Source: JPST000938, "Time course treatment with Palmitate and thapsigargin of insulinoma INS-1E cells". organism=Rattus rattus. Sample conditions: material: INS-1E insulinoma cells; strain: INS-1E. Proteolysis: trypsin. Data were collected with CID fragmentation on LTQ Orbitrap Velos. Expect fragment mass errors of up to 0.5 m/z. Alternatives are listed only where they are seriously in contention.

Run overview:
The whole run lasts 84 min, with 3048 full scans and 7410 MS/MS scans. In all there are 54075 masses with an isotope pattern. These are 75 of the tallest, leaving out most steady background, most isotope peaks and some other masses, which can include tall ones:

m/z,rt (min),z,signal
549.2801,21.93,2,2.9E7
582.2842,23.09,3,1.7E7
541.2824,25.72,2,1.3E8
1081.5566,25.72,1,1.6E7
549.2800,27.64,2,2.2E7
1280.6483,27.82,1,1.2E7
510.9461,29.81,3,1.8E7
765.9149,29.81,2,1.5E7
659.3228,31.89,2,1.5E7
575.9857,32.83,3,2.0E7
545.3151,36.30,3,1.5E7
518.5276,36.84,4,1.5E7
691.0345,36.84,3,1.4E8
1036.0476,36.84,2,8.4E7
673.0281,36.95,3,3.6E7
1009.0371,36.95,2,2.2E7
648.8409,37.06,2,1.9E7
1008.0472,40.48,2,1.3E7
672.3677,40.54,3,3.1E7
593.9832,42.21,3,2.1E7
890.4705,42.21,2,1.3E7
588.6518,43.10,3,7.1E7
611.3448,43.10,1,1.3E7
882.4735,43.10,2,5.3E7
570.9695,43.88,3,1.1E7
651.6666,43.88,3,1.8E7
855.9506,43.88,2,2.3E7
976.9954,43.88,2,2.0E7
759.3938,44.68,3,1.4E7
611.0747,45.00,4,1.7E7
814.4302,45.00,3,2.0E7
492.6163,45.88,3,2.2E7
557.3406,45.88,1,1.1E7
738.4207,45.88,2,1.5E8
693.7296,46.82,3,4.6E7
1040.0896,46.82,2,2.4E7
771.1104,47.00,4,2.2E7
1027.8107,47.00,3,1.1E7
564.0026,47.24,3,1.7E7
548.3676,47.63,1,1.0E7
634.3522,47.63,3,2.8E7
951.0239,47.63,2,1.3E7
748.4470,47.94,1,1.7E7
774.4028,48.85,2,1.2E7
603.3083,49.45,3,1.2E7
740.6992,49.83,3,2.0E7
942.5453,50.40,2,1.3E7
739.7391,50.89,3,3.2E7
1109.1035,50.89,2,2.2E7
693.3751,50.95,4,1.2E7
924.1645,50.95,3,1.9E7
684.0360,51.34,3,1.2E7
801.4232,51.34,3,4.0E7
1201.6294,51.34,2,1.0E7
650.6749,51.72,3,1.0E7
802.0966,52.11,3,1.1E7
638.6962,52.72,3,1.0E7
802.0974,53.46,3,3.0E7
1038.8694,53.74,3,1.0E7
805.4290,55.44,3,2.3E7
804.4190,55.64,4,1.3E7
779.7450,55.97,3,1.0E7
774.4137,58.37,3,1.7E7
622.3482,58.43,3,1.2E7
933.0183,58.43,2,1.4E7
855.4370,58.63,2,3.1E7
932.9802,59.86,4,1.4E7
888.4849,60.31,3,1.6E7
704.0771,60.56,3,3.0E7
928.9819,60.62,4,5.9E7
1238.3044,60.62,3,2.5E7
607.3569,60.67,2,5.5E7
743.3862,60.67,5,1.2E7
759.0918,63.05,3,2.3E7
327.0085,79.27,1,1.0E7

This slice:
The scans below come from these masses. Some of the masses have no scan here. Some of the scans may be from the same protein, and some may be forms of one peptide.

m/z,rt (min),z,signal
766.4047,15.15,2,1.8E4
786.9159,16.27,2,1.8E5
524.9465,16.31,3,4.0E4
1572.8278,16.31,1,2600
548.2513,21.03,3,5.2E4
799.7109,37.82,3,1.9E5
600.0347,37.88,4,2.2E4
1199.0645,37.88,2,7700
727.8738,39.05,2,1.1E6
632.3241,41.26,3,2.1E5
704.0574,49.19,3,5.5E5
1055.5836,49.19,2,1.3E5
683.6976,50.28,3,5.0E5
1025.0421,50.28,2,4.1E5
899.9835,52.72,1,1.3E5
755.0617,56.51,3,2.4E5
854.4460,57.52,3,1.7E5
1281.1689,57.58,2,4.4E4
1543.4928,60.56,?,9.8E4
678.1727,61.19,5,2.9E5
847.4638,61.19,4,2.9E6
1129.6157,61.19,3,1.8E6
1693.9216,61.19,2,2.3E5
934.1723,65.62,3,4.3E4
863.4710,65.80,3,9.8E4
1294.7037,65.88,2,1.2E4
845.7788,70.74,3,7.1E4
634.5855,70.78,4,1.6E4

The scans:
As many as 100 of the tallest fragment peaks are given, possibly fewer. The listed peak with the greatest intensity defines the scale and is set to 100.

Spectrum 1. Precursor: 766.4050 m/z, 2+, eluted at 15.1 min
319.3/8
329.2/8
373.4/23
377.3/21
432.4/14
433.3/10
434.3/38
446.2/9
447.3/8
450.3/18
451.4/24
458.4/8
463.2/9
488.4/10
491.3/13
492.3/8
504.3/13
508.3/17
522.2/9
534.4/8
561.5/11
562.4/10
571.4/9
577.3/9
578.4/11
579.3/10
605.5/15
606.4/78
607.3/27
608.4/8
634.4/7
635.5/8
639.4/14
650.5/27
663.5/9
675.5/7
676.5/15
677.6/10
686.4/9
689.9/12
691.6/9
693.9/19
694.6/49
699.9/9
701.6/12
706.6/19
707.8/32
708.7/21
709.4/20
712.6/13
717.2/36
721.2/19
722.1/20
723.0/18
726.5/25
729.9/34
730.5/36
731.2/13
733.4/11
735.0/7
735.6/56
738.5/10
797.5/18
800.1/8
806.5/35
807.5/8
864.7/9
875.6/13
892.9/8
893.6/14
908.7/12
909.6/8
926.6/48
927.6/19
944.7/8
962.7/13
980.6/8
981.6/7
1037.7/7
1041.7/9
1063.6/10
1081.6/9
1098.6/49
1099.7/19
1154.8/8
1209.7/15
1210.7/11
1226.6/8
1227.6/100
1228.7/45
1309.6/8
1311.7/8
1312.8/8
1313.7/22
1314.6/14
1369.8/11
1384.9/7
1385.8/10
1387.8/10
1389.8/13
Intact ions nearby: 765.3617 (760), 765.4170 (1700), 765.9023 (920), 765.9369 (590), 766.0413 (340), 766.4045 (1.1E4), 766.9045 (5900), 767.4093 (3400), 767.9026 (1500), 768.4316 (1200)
Shortlist:
- (+304.21)-EGDEASSTK(+304.21) (confidence 99%)
Protein: Proline-rich coiled-coil 2C (Prrc2c, A0ABK0LXS5, Rattus norvegicus)
Peaks accounted for: 434.3 (b1) | 451.4 (y1) | 491.3 (b2) | 534.4 (y2-H2O) | 578.4 (a3) | 606.4 (b3) | 607.3 (b3 iso1) | 639.4 (y3) | 726.5 (y4) | 735.6 (b4) | 797.5 (y5) | 806.5 (b5) | 807.5 (b5 iso1) | 893.6 (b6) | 926.6 (y6) | 927.6 (y6 iso1) | 980.6 (b7) | 1041.7 (y7) | 1063.6 (b8-H2O) | 1081.6 (b8 or y8-NH3) | 1098.6 (y8) | 1099.7 (y8 iso1)

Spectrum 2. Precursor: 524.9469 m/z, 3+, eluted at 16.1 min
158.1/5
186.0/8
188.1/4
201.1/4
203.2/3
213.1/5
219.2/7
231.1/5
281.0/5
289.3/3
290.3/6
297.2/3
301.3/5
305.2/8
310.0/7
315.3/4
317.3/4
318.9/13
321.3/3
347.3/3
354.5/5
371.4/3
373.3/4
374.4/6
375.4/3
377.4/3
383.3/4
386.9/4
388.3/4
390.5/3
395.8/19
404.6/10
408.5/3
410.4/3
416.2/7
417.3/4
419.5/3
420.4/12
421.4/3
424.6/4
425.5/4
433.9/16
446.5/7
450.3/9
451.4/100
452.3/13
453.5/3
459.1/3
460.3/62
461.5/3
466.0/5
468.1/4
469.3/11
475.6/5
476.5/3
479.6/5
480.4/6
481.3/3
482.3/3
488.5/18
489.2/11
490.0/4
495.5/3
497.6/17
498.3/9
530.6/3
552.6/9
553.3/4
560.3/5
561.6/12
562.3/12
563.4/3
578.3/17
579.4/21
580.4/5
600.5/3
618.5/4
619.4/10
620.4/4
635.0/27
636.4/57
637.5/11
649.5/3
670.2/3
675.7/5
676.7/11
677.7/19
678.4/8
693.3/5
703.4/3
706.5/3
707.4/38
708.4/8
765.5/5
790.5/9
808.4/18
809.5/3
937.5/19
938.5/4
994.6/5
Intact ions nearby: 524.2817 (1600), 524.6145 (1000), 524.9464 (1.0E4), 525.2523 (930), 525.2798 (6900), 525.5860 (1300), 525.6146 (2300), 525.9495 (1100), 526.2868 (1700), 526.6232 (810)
Shortlist:
- (+304.21)-DSAETEGQK(+304.21) (confidence 99%)
Protein: Proline-rich coiled-coil 2C (Prrc2c, A0ABK0LXS5, Rattus norvegicus)
Peaks accounted for: 318.9 (y3^2) | 383.3 (y4^2) | 395.8 (b5-H2O^2) | 404.6 (b5^2) | 420.4 (b1) | 421.4 (b1 iso1) | 433.9 (y5^2) | 451.4 (y1) | 452.3 (y1 iso1) | 460.3 (b6-H2O^2) | 469.3 (b6^2) | 560.3 (b3-H2O) | 578.3 (b3) | 579.4 (y2) | 580.4 (y2 iso1) | 619.4 (y3-NH3) | 620.4 (y3-NH3 iso1) | 636.4 (y3) | 637.5 (y3 iso1) | 707.4 (b4) | 708.4 (b4 iso1) | 765.5 (y4) | 790.5 (b5-H2O) | 808.4 (b5) | 809.5 (b5 iso1) | 937.5 (b6) | 938.5 (b6 iso1) | 994.6 (b7)

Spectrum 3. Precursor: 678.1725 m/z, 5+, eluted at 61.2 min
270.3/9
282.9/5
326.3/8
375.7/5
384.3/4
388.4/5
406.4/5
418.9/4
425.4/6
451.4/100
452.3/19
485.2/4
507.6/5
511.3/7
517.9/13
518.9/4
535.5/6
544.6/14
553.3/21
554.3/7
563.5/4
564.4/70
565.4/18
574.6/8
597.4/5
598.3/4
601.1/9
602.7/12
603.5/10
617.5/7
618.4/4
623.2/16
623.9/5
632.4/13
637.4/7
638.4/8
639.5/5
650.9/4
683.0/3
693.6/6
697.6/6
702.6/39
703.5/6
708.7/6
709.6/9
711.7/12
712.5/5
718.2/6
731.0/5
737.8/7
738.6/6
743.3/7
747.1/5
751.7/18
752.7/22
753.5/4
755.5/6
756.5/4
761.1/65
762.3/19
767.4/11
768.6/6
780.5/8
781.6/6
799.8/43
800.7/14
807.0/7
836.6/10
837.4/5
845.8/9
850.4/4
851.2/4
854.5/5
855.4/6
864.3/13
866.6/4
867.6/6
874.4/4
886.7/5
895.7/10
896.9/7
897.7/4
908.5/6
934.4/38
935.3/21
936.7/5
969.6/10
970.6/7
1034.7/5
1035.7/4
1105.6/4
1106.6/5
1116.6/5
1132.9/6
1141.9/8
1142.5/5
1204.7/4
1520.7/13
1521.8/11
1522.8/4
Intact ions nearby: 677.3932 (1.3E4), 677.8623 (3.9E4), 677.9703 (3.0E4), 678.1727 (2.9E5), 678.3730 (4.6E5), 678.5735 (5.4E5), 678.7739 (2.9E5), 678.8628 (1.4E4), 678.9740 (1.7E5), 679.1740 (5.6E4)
Shortlist:
- (+304.21)-TFITSDFM(+15.99)TGVPATPGNEIPVEVVLK(+304.21) (confidence 99%)
Protein: GMP synthase [glutamine-hydrolyzing] (Gmps, Q4V7C6, Rattus norvegicus)
Peaks accounted for: 406.4 (b1) | 451.4 (y1) | 452.3 (y1 iso1) | 544.6 (y7^2) | 553.3 (b2) | 554.3 (b2 iso1) | 564.4 (y2) | 565.4 (y2 iso1) | 601.1 (y8^2) | 632.4 (b8^2) | 638.4 (a3) | 761.1 (b11^2) | 767.4 (b4) | 768.6 (b4 iso1) | 799.8 (y12^2) | 854.5 (b5) | 895.7 (b14^2) | 934.4 (y15^2) | 969.6 (b6) | 970.6 (b6 iso1) | 1116.6 (b7) | 1141.9 (b19-H2O^2) | 1520.7 (b11) | 1521.8 (b11 iso1)

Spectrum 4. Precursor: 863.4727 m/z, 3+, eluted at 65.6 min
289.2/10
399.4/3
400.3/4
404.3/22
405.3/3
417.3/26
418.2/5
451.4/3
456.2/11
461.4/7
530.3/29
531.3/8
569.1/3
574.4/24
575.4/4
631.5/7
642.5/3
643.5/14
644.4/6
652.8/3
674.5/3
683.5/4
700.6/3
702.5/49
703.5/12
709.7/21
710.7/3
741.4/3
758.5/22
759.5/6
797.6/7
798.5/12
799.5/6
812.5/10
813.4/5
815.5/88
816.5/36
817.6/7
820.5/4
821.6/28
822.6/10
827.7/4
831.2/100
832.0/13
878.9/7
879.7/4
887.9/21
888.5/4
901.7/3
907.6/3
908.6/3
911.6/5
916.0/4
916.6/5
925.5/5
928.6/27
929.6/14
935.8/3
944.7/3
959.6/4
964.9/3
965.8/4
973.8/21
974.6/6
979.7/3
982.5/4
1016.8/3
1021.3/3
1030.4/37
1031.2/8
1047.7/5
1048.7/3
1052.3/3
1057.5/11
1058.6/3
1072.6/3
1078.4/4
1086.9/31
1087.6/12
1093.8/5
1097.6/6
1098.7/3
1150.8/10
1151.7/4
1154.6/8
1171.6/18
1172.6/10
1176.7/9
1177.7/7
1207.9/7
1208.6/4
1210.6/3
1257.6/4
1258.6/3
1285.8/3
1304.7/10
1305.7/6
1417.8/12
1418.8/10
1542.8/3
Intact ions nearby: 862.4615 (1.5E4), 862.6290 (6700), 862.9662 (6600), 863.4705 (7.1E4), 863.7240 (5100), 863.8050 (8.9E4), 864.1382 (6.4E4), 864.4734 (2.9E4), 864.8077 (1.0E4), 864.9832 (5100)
Shortlist:
- (+304.21)-VGIGAFPTEQINEIGDLLQNR (confidence 98%)
Protein: Adenylosuccinate synthetase (Adss1, A0A8I6G9X7, Rattus norvegicus)
Peaks accounted for: 289.2 (y2) | 400.3 (y3-NH3) | 404.3 (b1) | 405.3 (b1 iso1) | 417.3 (y3) | 418.2 (y3 iso1) | 461.4 (b2) | 530.3 (y4) | 531.3 (y4 iso1) | 574.4 (b3) | 575.4 (b3 iso1) | 631.5 (b4) | 643.5 (y5) | 644.4 (y5 iso1) | 674.5 (a5) | 702.5 (b5) | 703.5 (b5 iso1) | 709.7 (b11^2) | 741.4 (y6-NH3) | 758.5 (y6) | 759.5 (y6 iso1) | 798.5 (y7-NH3) | 799.5 (y7-NH3 iso1) | 815.5 (y7) | 816.5 (y7 iso1) | 831.2 (b13^2) | 887.9 (b14^2) | 928.6 (y8) | 929.6 (y8 iso1) | 973.8 (b16^2) | 979.7 (y17^2) | 1030.4 (b17^2) | 1047.7 (b8) | 1048.7 (b8 iso1) | 1057.5 (y9) | 1058.6 (y9 iso1) | 1086.9 (b18^2) | 1150.8 (b19^2) | 1171.6 (y10) | 1172.6 (y10 iso1) | 1176.7 (b9) | 1177.7 (b9 iso1) | 1304.7 (b10) | 1305.7 (b10 iso1) | 1417.8 (b11) | 1418.8 (b11 iso1)

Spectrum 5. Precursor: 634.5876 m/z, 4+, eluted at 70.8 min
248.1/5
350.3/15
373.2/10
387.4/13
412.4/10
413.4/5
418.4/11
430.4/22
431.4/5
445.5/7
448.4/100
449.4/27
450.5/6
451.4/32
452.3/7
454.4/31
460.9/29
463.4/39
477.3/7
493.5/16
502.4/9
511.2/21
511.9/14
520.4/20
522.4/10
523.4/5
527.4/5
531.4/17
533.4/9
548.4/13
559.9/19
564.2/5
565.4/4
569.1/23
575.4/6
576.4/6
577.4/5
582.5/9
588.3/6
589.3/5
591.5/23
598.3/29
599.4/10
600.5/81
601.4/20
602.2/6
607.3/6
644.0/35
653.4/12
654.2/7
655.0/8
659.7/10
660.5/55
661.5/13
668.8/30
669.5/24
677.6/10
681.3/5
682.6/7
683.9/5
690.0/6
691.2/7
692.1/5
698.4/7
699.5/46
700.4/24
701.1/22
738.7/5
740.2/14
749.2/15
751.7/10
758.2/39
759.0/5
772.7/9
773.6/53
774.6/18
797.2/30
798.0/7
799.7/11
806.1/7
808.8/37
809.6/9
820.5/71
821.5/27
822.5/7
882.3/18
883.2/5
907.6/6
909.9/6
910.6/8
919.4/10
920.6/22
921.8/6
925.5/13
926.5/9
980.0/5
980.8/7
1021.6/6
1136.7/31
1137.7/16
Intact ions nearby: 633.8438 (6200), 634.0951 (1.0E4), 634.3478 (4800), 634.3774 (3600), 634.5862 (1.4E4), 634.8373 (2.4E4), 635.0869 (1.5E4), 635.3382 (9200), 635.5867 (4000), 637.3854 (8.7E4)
Shortlist:
- (+304.21)-LLELFTDLSC(+57.02)NPETM(+15.99)K(+304.21) (confidence 99%)
Protein: BRO1 domain-containing protein BROX (Brox, Q4V8K5, Rattus norvegicus)
Peaks accounted for: 350.3 (y3^2) | 418.4 (b1) | 451.4 (y1) | 452.3 (y1 iso1) | 463.4 (y5^2) | 520.4 (y6^2) | 531.4 (b2) | 598.3 (y2) | 599.4 (y2 iso1) | 600.5 (y7^2) | 644.0 (y8^2) | 660.5 (b3) | 661.5 (b3 iso1) | 668.8 (b9^2) | 699.5 (y3) | 740.2 (b10-H2O^2) | 758.2 (y10^2) | 773.6 (b4) | 774.6 (b4 iso1) | 797.2 (b11-H2O^2) | 806.1 (b11^2) | 808.8 (y11^2) | 882.3 (y12^2) | 907.6 (y5-H2O) | 920.6 (b5) | 921.8 (b5 iso1) | 925.5 (y5) | 926.5 (y5 iso1) | 1136.7 (b7) | 1137.7 (b7 iso1)

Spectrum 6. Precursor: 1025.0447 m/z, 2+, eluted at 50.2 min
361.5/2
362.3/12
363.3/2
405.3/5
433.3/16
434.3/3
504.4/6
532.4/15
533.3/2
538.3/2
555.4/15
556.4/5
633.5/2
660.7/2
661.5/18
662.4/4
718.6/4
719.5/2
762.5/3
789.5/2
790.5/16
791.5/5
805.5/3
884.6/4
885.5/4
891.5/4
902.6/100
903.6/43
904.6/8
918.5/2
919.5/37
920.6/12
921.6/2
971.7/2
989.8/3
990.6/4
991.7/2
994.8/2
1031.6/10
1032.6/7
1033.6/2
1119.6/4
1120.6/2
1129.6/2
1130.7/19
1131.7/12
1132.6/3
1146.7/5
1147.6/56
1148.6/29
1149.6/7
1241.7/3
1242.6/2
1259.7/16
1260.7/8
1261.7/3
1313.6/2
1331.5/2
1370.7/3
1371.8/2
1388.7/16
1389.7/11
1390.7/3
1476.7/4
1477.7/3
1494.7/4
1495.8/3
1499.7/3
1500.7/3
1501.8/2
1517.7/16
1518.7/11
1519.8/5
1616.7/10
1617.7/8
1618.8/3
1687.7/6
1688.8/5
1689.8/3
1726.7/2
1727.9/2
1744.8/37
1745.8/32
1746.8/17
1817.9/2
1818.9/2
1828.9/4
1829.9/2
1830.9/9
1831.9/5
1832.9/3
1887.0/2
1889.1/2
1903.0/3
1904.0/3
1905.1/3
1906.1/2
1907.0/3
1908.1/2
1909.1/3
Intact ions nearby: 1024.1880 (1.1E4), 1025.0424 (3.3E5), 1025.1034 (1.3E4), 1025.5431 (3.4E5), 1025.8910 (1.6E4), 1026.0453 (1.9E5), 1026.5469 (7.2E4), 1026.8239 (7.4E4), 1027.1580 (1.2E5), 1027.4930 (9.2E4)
Shortlist:
- (+304.21)-GAVEEEVEPSYPILGR (confidence 99%)
Protein: Supervillin (Svil, A0A8I6GFU3, Rattus norvegicus)
Peaks accounted for: 362.3 (b1) | 363.3 (b1 iso1) | 405.3 (a2) | 433.3 (b2) | 434.3 (b2 iso1) | 504.4 (a3) | 532.4 (b3) | 533.3 (b3 iso1) | 555.4 (y5) | 556.4 (y5 iso1) | 633.5 (a4) | 661.5 (b4) | 662.4 (b4 iso1) | 718.6 (y6) | 719.5 (y6 iso1) | 762.5 (a5) | 790.5 (b5) | 791.5 (b5 iso1) | 805.5 (y7) | 884.6 (y8-H2O) | 885.5 (y8-NH3) | 891.5 (a6) | 902.6 (y8) | 903.6 (y8 iso1) | 919.5 (b6) | 920.6 (b6 iso1) | 990.6 (a7) | 1031.6 (y9) | 1032.6 (y9 iso1) | 1119.6 (a8) | 1129.6 (b8-H2O) | 1130.7 (y10) | 1131.7 (y10 iso1) | 1147.6 (b8) | 1148.6 (b8 iso1) | 1241.7 (y11-H2O) | 1259.7 (y11) | 1260.7 (y11 iso1) | 1313.6 (b10-H2O) | 1370.7 (y12-H2O) | 1388.7 (y12) | 1389.7 (y12 iso1) | 1476.7 (b11-H2O) | 1477.7 (b11-H2O iso1) | 1494.7 (b11) | 1495.8 (b11 iso1) | 1499.7 (y13-H2O) | 1517.7 (y13) | 1518.7 (y13 iso1) | 1616.7 (y14) | 1617.7 (y14 iso1)

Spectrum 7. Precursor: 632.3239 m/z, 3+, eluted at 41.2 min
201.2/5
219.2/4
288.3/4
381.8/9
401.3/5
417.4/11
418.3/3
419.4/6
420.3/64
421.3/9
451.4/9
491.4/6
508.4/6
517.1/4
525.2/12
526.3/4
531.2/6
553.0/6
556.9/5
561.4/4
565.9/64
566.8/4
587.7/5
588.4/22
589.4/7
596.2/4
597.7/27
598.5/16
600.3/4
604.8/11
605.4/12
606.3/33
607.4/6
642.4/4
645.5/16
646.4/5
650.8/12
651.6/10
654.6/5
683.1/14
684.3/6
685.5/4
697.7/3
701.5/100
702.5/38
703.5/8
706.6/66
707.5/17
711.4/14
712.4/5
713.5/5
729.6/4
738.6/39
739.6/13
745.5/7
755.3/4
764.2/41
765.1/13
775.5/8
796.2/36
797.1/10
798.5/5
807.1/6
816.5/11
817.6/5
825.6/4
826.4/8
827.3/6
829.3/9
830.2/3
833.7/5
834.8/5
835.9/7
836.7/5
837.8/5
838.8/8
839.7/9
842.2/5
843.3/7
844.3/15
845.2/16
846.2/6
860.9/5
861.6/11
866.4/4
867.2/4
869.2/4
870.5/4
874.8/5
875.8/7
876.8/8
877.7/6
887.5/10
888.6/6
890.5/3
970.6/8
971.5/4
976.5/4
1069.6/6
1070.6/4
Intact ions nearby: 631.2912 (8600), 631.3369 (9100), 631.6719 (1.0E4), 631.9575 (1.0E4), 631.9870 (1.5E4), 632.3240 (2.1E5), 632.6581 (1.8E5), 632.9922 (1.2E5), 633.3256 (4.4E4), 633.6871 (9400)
Shortlist:
- (+304.21)-DADRVM(+15.99)ADLGLNER (confidence 99%)
Protein: Spectrin repeat containing nuclear envelope protein 1 (Syne1, A0ABK0LEP2, Rattus norvegicus)
Peaks accounted for: 381.8 (b4^2) | 401.3 (y3-NH3) | 420.3 (b1) | 421.3 (b1 iso1) | 491.4 (b2) | 588.4 (y5) | 589.4 (y5 iso1) | 597.7 (b8^2) | 606.3 (b3) | 607.4 (b3 iso1) | 645.5 (y11^2 or b9-H2O^2) | 683.1 (b10^2) | 701.5 (y6) | 702.5 (y6 iso1) | 738.6 (y13^2) | 796.2 (b12^2) | 816.5 (y7) | 817.6 (y7 iso1) | 861.6 (b5) | 887.5 (y8) | 888.6 (y8 iso1)

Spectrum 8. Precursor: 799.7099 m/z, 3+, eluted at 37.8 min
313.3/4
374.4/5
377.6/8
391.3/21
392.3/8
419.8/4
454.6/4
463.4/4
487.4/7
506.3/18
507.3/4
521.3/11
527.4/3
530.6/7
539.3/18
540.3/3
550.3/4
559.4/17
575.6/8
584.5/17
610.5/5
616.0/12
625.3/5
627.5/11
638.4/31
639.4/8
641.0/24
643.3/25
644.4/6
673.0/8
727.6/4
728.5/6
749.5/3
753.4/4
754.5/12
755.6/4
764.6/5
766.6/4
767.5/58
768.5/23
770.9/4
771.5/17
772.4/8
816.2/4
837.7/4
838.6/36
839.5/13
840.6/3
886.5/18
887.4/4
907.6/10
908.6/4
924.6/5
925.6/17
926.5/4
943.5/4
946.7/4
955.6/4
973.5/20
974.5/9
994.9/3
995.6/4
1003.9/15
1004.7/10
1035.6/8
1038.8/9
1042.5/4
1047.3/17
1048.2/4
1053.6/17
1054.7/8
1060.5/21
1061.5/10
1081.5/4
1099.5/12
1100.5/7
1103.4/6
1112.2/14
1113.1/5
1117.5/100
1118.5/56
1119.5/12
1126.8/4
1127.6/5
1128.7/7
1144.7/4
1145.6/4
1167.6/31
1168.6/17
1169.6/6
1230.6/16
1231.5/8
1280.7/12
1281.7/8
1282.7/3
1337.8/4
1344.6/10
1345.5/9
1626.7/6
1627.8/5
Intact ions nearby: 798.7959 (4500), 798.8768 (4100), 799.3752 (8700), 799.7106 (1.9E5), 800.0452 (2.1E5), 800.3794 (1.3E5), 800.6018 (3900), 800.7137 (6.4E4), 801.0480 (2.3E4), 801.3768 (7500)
Shortlist:
- (+304.21)-SFVEASQNIGSSDQHDTDR (confidence 99%)
Protein: UDP-glucose:glycoprotein glucosyltransferase 1 (Uggt1, Q9JLA3, Rattus norvegicus)
Peaks accounted for: 391.3 (y3) | 487.4 (y8^2) | 506.3 (y4) | 507.3 (y4 iso1) | 521.3 (b2-H2O) | 539.3 (b2) | 540.3 (b2 iso1) | 550.3 (y10-H2O^2) | 559.4 (y10^2) | 584.5 (b8^2) | 610.5 (a3) | 616.0 (y11^2) | 625.3 (y5-H2O) | 638.4 (b3) | 639.4 (b3 iso1) | 641.0 (b9^2) | 643.3 (y5) | 644.4 (y5 iso1) | 673.0 (y12^2) | 749.5 (b4-H2O) | 753.4 (y6-H2O) | 754.5 (y6-NH3) | 755.6 (y6-NH3 iso1) | 767.5 (b4) | 768.5 (b4 iso1) | 771.5 (y6) | 772.4 (y6 iso1) | 816.2 (y15^2) | 838.6 (b5) | 839.5 (b5 iso1) | 886.5 (y7) | 887.4 (y7 iso1) | 907.6 (b6-H2O) | 908.6 (b6-H2O iso1) | 925.6 (b6) | 926.5 (b6 iso1) | 946.7 (b15^2) | 955.6 (y8-H2O) | 973.5 (y8) | 974.5 (y8 iso1) | 1003.9 (y18^2 or b16^2) | 1035.6 (b7-H2O) | 1042.5 (y9-H2O) | 1053.6 (b7) | 1060.5 (y9) | 1061.5 (y9 iso1) | 1099.5 (y10-H2O) | 1112.2 (b18^2) | 1117.5 (y10) | 1118.5 (y10 iso1) | 1167.6 (b8) | 1168.6 (b8 iso1) | 1230.6 (y11) | 1231.5 (y11 iso1) | 1280.7 (b9) | 1281.7 (b9 iso1) | 1337.8 (b10) | 1344.6 (y12) | 1345.5 (y12 iso1) | 1626.7 (b13) | 1627.8 (b13 iso1)

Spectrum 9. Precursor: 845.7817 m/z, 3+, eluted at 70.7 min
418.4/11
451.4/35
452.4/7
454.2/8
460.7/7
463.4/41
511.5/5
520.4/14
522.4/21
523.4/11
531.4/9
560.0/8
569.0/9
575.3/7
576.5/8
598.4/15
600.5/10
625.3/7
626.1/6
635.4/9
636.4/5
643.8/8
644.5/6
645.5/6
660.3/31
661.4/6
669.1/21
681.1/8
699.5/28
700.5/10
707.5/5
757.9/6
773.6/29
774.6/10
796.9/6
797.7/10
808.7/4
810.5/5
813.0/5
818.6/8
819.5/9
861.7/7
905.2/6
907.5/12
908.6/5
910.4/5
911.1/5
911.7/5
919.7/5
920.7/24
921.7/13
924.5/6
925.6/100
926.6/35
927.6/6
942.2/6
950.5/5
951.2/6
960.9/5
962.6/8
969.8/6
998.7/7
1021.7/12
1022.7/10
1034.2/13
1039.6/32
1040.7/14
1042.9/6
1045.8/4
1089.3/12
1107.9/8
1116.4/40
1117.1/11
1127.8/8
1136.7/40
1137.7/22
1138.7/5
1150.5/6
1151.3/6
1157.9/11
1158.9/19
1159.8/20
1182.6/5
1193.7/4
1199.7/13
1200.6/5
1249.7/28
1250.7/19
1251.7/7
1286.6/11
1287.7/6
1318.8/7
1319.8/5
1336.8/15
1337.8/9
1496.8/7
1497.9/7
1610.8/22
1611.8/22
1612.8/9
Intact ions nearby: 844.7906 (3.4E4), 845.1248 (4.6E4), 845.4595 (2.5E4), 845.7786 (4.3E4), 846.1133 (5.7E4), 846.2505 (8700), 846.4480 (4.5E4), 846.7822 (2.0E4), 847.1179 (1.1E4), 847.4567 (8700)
Same neutral mass as scan 5, at another charge and at about the same time. Shared peaks include that scan's y3, y5, y5^2, y6^2, y7^2, y8^2, y10^2 and y11^2.
Shortlist:
- (+304.21)-LLELFTDLSC(+57.02)NPETM(+15.99)K(+304.21) (confidence 99%)
Protein: BRO1 domain-containing protein BROX (Brox, Q4V8K5, Rattus norvegicus)
Peaks accounted for: 418.4 (b1) | 451.4 (y1) | 452.4 (y1 iso1) | 463.4 (y5^2) | 520.4 (y6^2) | 531.4 (b2) | 569.0 (b7^2) | 598.4 (y2) | 600.5 (y7^2) | 643.8 (y8^2) | 660.3 (b9-H2O^2 or b3) | 669.1 (b9^2) | 699.5 (y3) | 757.9 (y10^2) | 773.6 (b4) | 774.6 (b4 iso1) | 796.9 (b11-H2O^2) | 808.7 (y11^2) | 810.5 (y4-H2O) | 907.5 (y5-H2O) | 920.7 (b5) | 921.7 (b5 iso1) | 925.6 (y5) | 926.6 (y5 iso1) | 1021.7 (b6) | 1022.7 (b6 iso1) | 1034.2 (b15-H2O^2) | 1039.6 (y6) | 1040.7 (y6 iso1) | 1136.7 (b7) | 1137.7 (b7 iso1) | 1182.6 (y7-NH3) | 1199.7 (y7) | 1200.6 (y7 iso1) | 1249.7 (b8) | 1250.7 (b8 iso1) | 1286.6 (y8) | 1287.7 (y8 iso1) | 1336.8 (b9) | 1337.8 (b9 iso1) | 1496.8 (b10) | 1497.9 (b10 iso1) | 1610.8 (b11) | 1611.8 (b11 iso1)

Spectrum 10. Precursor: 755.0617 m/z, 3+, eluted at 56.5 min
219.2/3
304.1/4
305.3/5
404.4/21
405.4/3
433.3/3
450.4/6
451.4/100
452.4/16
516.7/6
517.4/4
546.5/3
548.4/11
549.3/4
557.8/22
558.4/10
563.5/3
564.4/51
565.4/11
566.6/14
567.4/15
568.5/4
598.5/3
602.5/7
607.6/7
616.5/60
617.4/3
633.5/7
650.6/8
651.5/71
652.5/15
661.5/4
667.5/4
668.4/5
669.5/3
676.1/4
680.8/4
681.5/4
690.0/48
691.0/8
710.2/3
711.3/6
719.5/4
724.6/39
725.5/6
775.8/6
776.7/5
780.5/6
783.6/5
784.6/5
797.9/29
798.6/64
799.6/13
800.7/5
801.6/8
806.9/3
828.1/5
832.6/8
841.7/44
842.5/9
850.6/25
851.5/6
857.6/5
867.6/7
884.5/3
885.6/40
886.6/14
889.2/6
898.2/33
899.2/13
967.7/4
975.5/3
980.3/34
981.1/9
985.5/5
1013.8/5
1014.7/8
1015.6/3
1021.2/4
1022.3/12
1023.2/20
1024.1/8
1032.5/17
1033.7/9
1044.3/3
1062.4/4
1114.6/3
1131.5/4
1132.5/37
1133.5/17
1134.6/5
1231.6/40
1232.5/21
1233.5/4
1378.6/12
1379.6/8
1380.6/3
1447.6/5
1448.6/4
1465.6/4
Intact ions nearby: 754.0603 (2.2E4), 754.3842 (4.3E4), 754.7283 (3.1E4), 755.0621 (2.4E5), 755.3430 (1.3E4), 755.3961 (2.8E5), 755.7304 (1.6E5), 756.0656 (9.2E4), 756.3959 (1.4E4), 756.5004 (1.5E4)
Shortlist:
- (+304.21)-VYTDDSM(+15.99)VFSFSLK(+304.21) (confidence 99%)
Protein: Vacuolar protein sorting 13 homolog A (Vps13a, A0A8I5ZVN0, Rattus norvegicus)
Peaks accounted for: 404.4 (b1) | 405.4 (b1 iso1) | 433.3 (y1-H2O) | 451.4 (y1) | 452.4 (y1 iso1) | 546.5 (y2-H2O) | 564.4 (y2) | 565.4 (y2 iso1) | 566.6 (y7^2 or b7^2) | 567.4 (b2) | 568.5 (b2 iso1) | 616.5 (b8^2) | 633.5 (y3-H2O) | 651.5 (y3) | 652.5 (y3 iso1) | 668.4 (b3) | 690.0 (b9^2) | 724.6 (b10-H2O^2) | 797.9 (b11-H2O^2) | 798.6 (y4) | 799.6 (y4 iso1) | 806.9 (b11^2) | 841.7 (b12-H2O^2) | 850.6 (b12^2) | 867.6 (y5-H2O) | 885.6 (y5) | 886.6 (y5 iso1) | 898.2 (b13-H2O^2) | 985.5 (b6) | 1014.7 (y6-H2O) | 1032.5 (y6) | 1033.7 (y6 iso1) | 1132.5 (b7) | 1133.5 (b7 iso1) | 1231.6 (b8) | 1232.5 (b8 iso1) | 1378.6 (b9) | 1379.6 (b9 iso1)

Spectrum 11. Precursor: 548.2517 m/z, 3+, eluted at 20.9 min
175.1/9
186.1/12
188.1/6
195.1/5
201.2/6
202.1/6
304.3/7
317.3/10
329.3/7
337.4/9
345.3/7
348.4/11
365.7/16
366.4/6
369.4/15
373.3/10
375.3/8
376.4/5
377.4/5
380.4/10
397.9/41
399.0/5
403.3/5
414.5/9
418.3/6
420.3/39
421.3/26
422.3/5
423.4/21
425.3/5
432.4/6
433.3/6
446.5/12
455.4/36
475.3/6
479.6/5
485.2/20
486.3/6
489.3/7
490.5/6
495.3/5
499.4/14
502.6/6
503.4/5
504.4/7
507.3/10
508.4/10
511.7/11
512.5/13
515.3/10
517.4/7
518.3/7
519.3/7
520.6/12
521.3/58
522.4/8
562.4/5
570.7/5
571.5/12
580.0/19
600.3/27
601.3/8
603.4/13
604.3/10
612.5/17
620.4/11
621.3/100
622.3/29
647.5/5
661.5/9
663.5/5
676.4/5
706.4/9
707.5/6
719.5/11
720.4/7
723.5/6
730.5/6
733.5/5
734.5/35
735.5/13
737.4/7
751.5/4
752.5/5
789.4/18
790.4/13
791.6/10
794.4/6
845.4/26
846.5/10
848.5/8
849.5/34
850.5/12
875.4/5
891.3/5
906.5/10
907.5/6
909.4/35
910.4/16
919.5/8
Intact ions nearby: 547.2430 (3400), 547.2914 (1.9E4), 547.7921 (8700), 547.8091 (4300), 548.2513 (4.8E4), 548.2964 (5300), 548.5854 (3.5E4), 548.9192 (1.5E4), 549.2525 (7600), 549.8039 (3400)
Shortlist:
- (+304.21)-DSNIN(+0.98)GHDYM(+15.99)R (confidence 98%)
Protein: Kinase D-interacting substrate of 220 kDa (Kidins220, Q9EQG6, Rattus norvegicus)
Peaks accounted for: 175.1 (y1) | 369.4 (y5^2) | 397.9 (y6^2) | 420.3 (b1) | 455.4 (y7^2) | 485.2 (y3) | 486.3 (y3 iso1) | 489.3 (b2-H2O) | 507.3 (b2) | 580.0 (b8^2) | 600.3 (y4) | 601.3 (y4 iso1) | 603.4 (y10-H2O^2 or b3-H2O) | 612.5 (y10^2) | 621.3 (b3) | 622.3 (b3 iso1) | 661.5 (b9^2) | 706.4 (a4) | 734.5 (b4) | 735.5 (b4 iso1) | 737.4 (y5) | 794.4 (y6) | 849.5 (b5) | 850.5 (b5 iso1) | 906.5 (b6) | 907.5 (b6 iso1) | 909.4 (y7) | 910.4 (y7 iso1)

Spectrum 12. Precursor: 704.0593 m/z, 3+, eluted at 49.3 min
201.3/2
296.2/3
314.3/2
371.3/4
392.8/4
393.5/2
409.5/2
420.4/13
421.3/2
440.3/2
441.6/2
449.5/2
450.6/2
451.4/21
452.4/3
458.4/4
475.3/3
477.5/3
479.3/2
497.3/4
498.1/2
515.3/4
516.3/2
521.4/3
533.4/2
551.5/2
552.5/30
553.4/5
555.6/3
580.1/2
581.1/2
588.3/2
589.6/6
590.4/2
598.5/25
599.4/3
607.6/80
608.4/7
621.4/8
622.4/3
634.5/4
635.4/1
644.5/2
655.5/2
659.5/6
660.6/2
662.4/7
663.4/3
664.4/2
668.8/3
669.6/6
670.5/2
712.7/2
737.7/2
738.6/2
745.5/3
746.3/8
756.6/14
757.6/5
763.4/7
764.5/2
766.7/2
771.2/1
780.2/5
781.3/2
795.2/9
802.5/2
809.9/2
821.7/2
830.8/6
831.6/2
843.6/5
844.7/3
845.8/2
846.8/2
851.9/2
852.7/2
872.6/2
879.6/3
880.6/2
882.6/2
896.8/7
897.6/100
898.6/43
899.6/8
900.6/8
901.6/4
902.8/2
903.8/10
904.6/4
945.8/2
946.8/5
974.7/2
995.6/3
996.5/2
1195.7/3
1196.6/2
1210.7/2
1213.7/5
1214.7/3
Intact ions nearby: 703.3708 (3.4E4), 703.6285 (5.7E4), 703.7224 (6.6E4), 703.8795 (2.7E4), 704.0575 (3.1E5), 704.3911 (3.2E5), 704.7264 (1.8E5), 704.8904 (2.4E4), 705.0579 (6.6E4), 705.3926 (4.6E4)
Shortlist:
- (+304.21)-N(+0.98)GPLPIPSEGSGFTK(+304.21) (confidence 98%)
Protein: Proteasome adapter and scaffold protein ECM29 (Ecpas, A0A8I6AH81, Rattus norvegicus)
Peaks accounted for: 420.4 (b1) | 421.3 (b1 iso1) | 451.4 (y1) | 452.4 (y1 iso1) | 477.5 (b2) | 552.5 (y2) | 553.4 (y2 iso1) | 598.5 (y9-H2O^2) | 607.6 (y9^2) | 634.5 (b10^2) | 756.6 (y4) | 757.6 (y4 iso1) | 843.6 (y5) | 844.7 (y5 iso1) | 879.6 (b6-H2O) | 880.6 (b6-H2O iso1) | 882.6 (y6-H2O) | 897.6 (b6) | 898.6 (b6 iso1) | 900.6 (y6) | 901.6 (y6 iso1) | 1213.7 (y9) | 1214.7 (y9 iso1)

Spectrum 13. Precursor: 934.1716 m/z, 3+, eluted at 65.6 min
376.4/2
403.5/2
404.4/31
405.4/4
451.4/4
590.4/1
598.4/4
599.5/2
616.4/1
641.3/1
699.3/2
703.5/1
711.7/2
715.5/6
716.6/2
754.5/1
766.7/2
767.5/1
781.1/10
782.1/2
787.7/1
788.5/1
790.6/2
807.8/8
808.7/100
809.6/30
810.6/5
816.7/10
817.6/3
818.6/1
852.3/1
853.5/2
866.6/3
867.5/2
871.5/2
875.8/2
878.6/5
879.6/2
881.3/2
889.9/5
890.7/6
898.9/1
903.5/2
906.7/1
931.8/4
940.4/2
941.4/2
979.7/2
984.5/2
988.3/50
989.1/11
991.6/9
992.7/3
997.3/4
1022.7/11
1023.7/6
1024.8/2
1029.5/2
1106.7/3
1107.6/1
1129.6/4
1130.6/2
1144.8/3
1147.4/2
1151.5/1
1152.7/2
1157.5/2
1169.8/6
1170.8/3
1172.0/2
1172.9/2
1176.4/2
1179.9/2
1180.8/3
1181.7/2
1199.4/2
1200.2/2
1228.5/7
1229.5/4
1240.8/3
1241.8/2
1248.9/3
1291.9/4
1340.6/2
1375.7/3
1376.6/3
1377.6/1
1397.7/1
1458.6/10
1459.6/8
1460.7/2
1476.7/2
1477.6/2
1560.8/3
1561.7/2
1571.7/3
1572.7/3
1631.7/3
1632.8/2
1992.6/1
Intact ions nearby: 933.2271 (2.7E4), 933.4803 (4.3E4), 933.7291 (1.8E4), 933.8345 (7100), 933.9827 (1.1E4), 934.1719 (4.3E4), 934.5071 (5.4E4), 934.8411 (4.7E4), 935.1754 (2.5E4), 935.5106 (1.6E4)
Shortlist:
- (+304.21)-VPDVYIDSM(+15.99)GYAFTLPLFK(+304.21) (confidence 99%)
Protein: GDP-Man:Man(3)GlcNAc(2)-PP-Dol alpha-1,2-mannosyltransferase (Alg11, A6IW88, Rattus norvegicus)
Peaks accounted for: 404.4 (b1) | 405.4 (b1 iso1) | 451.4 (y1) | 699.3 (b10^2) | 715.5 (b4) | 716.6 (b4 iso1) | 781.1 (b11^2) | 807.8 (b12-H2O^2 or b12-NH3^2) | 808.7 (y4) | 809.6 (y4 iso1) | 816.7 (b12^2) | 878.6 (b5) | 879.6 (b5 iso1) | 940.4 (b14^2) | 988.3 (b15-H2O^2) | 991.6 (b6) | 992.7 (b6 iso1) | 997.3 (b15^2) | 1022.7 (y6) | 1023.7 (y6 iso1) | 1106.7 (b7) | 1107.6 (b7 iso1) | 1169.8 (y7) | 1170.8 (y7 iso1) | 1240.8 (y8) | 1241.8 (y8 iso1) | 1340.6 (b9) | 1397.7 (b10) | 1560.8 (b11) | 1561.7 (b11 iso1)

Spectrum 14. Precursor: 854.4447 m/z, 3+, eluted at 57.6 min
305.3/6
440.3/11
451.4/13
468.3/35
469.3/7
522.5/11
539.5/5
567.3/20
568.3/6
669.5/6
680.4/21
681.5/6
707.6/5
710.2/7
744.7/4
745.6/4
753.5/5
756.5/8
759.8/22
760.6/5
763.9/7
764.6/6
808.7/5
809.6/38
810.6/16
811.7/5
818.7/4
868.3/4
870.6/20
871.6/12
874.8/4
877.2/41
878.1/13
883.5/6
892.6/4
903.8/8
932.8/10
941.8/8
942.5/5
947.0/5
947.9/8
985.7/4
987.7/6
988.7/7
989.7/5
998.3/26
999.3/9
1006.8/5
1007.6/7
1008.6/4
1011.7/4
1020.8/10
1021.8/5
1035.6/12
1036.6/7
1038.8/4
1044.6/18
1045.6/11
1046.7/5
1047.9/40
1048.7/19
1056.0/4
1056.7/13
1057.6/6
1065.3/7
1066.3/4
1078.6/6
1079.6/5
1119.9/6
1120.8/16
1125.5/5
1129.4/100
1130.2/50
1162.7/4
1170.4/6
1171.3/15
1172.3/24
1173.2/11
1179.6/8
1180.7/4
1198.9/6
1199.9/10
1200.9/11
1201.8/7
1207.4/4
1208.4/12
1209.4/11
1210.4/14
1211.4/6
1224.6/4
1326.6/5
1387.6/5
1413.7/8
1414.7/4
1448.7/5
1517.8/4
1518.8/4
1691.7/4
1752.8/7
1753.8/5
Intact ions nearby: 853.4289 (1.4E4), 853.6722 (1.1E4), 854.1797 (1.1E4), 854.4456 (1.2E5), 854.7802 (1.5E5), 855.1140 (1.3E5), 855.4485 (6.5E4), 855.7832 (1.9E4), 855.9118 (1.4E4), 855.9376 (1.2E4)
Shortlist:
- (+304.21)-YVLEPEISFTADNSFAK(+304.21) + a sodium ion in place of a proton (+21.982 Da) (site open) (confidence 90%)
Protein: UDP-glucose:glycoprotein glucosyltransferase 1 (Uggt1, Q9JLA3, Rattus norvegicus)
Peaks accounted for: 440.3 (a1) | 451.4 (y1) | 468.3 (b1) | 469.3 (b1 iso1) | 522.5 (y2) | 539.5 (a2) | 567.3 (b2) | 568.3 (b2 iso1) | 669.5 (y3) | 680.4 (b3) | 681.5 (b3 iso1) | 707.6 (y10^2) | 756.5 (y4) | 763.9 (y11^2) | 809.6 (b4) | 810.6 (b4 iso1) | 870.6 (y5) | 871.6 (y5 iso1) | 877.2 (y13^2) | 941.8 (y14^2) | 947.0 (b14^2) | 998.3 (y15^2) | 1007.6 (y6) | 1008.6 (y6 iso1) | 1020.8 (b15^2) | 1035.6 (b6) | 1036.6 (b6 iso1) | 1047.9 (y16^2) | 1078.6 (y7) | 1079.6 (y7 iso1) | 1179.6 (y8) | 1180.7 (y8 iso1) | 1326.6 (y9) | 1413.7 (y10) | 1414.7 (y10 iso1) | 1752.8 (y13) | 1753.8 (y13 iso1)

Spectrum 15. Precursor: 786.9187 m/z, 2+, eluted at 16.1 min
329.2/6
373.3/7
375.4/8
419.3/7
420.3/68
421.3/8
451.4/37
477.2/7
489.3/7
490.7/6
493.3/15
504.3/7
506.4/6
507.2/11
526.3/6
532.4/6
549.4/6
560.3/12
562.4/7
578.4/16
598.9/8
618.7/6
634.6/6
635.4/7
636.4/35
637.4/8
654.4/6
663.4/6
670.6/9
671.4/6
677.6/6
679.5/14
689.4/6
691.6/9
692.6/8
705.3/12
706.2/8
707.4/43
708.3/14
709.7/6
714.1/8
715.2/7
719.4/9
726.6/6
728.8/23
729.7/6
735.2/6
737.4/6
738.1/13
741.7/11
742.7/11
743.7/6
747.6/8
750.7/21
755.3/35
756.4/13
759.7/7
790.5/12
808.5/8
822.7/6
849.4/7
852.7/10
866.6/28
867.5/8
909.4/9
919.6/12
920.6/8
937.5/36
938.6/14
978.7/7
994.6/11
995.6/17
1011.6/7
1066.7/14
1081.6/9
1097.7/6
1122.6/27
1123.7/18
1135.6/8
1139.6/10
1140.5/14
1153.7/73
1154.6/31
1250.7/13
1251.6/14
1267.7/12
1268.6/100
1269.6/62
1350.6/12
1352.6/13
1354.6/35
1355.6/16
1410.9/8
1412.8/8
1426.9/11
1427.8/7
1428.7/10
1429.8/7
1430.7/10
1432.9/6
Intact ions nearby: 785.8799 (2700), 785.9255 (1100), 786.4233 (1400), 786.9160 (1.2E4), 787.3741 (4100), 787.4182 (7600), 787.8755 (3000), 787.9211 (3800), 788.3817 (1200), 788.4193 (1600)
The same neutral mass as scan 2, in a different charge state and at about the same time. Shared peaks include scan 2's b1, b3, b4, b5, b6, b7, y1 and y3.
Shortlist:
- (+304.21)-DSAETEGQK(+304.21) (confidence 99%)
Protein: Proline-rich coiled-coil 2C (Prrc2c, A0ABK0LXS5, Rattus norvegicus)
Peaks accounted for: 420.3 (b1) | 421.3 (b1 iso1) | 451.4 (y1) | 489.3 (b2-H2O) | 507.2 (b2) | 560.3 (b3-H2O) | 562.4 (y2-NH3) | 578.4 (b3) | 636.4 (y3) | 637.4 (y3 iso1) | 679.5 (a4) | 689.4 (b4-H2O) | 707.4 (b4) | 708.3 (b4 iso1) | 747.6 (y4-H2O) | 790.5 (b5-H2O) | 808.5 (b5) | 849.4 (y5-NH3) | 866.6 (y5) | 867.5 (y5 iso1) | 919.6 (b6-H2O) | 920.6 (b6-H2O iso1) | 937.5 (b6) | 938.6 (b6 iso1) | 994.6 (b7) | 995.6 (y6) | 1066.7 (y7) | 1122.6 (b8) | 1123.7 (b8 iso1) | 1153.7 (y8) | 1154.6 (y8 iso1)

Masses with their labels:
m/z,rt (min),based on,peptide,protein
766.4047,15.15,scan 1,(+304.21)-EGDEASSTK(+304.21),Prrc2c
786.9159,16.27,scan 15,(+304.21)-DSAETEGQK(+304.21),Prrc2c
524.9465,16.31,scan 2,(+304.21)-DSAETEGQK(+304.21),Prrc2c
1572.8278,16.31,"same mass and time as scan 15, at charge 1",(+304.21)-DSAETEGQK(+304.21),Prrc2c
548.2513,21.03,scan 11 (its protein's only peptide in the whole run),(+304.21)-DSNIN(+0.98)GHDYM(+15.99)R,Kidins220 (rests on one peptide)
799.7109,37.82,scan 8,(+304.21)-SFVEASQNIGSSDQHDTDR,Uggt1
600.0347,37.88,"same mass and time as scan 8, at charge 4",(+304.21)-SFVEASQNIGSSDQHDTDR,Uggt1
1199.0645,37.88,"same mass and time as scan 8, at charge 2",(+304.21)-SFVEASQNIGSSDQHDTDR,Uggt1
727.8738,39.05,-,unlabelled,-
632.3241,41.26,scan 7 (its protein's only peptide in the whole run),(+304.21)-DADRVM(+15.99)ADLGLNER,Syne1 (rests on one peptide)
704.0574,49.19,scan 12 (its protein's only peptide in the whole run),(+304.21)-N(+0.98)GPLPIPSEGSGFTK(+304.21),Ecpas (rests on one peptide)
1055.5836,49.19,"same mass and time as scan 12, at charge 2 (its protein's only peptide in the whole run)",(+304.21)-N(+0.98)GPLPIPSEGSGFTK(+304.21),Ecpas (rests on one peptide)
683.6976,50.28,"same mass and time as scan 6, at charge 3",(+304.21)-GAVEEEVEPSYPILGR,Svil
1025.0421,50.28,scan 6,(+304.21)-GAVEEEVEPSYPILGR,Svil
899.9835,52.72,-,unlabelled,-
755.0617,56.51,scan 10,(+304.21)-VYTDDSM(+15.99)VFSFSLK(+304.21),Vps13a
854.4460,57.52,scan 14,(+304.21)-YVLEPEISFTADNSFAK(+304.21) with a sodium ion in place of a proton (+21.982 Da); the site is not settled,Uggt1
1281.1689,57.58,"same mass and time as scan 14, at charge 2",(+304.21)-YVLEPEISFTADNSFAK(+304.21) + a sodium ion in place of a proton (+21.982 Da) (site open),Uggt1
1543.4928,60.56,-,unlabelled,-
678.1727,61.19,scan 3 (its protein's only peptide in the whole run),(+304.21)-TFITSDFM(+15.99)TGVPATPGNEIPVEVVLK(+304.21),Gmps (rests on one peptide)
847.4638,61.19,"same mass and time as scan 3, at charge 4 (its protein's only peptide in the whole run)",(+304.21)-TFITSDFM(+15.99)TGVPATPGNEIPVEVVLK(+304.21),Gmps (rests on one peptide)
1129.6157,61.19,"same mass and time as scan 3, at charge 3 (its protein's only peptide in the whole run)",(+304.21)-TFITSDFM(+15.99)TGVPATPGNEIPVEVVLK(+304.21),Gmps (rests on one peptide)
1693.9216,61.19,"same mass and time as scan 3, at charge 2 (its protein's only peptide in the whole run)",(+304.21)-TFITSDFM(+15.99)TGVPATPGNEIPVEVVLK(+304.21),Gmps (rests on one peptide)
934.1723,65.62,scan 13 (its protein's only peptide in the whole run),(+304.21)-VPDVYIDSM(+15.99)GYAFTLPLFK(+304.21),Alg11 (rests on one peptide)
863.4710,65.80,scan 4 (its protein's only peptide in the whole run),(+304.21)-VGIGAFPTEQINEIGDLLQNR,Adss1 (rests on one peptide)
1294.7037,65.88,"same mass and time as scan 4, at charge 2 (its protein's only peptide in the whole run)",(+304.21)-VGIGAFPTEQINEIGDLLQNR,Adss1 (rests on one peptide)
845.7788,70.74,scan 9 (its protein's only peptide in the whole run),(+304.21)-LLELFTDLSC(+57.02)NPETM(+15.99)K(+304.21),Brox (rests on one peptide)
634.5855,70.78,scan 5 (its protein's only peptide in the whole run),(+304.21)-LLELFTDLSC(+57.02)NPETM(+15.99)K(+304.21),Brox (rests on one peptide)

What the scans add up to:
- Scans 1, 2 and 15: 2 peptides of Proline-rich coiled-coil 2C (Prrc2c, A0ABK0LXS5, Rattus norvegicus). These scans cover residues 365-373 and 856-864 of its 2864 residues.
- Scans 8 and 14: 2 peptides of UDP-glucose:glycoprotein glucosyltransferase 1 (Uggt1, Q9JLA3, Rattus norvegicus). These scans cover residues 78-96 and 1039-1055 of its 1551 residues.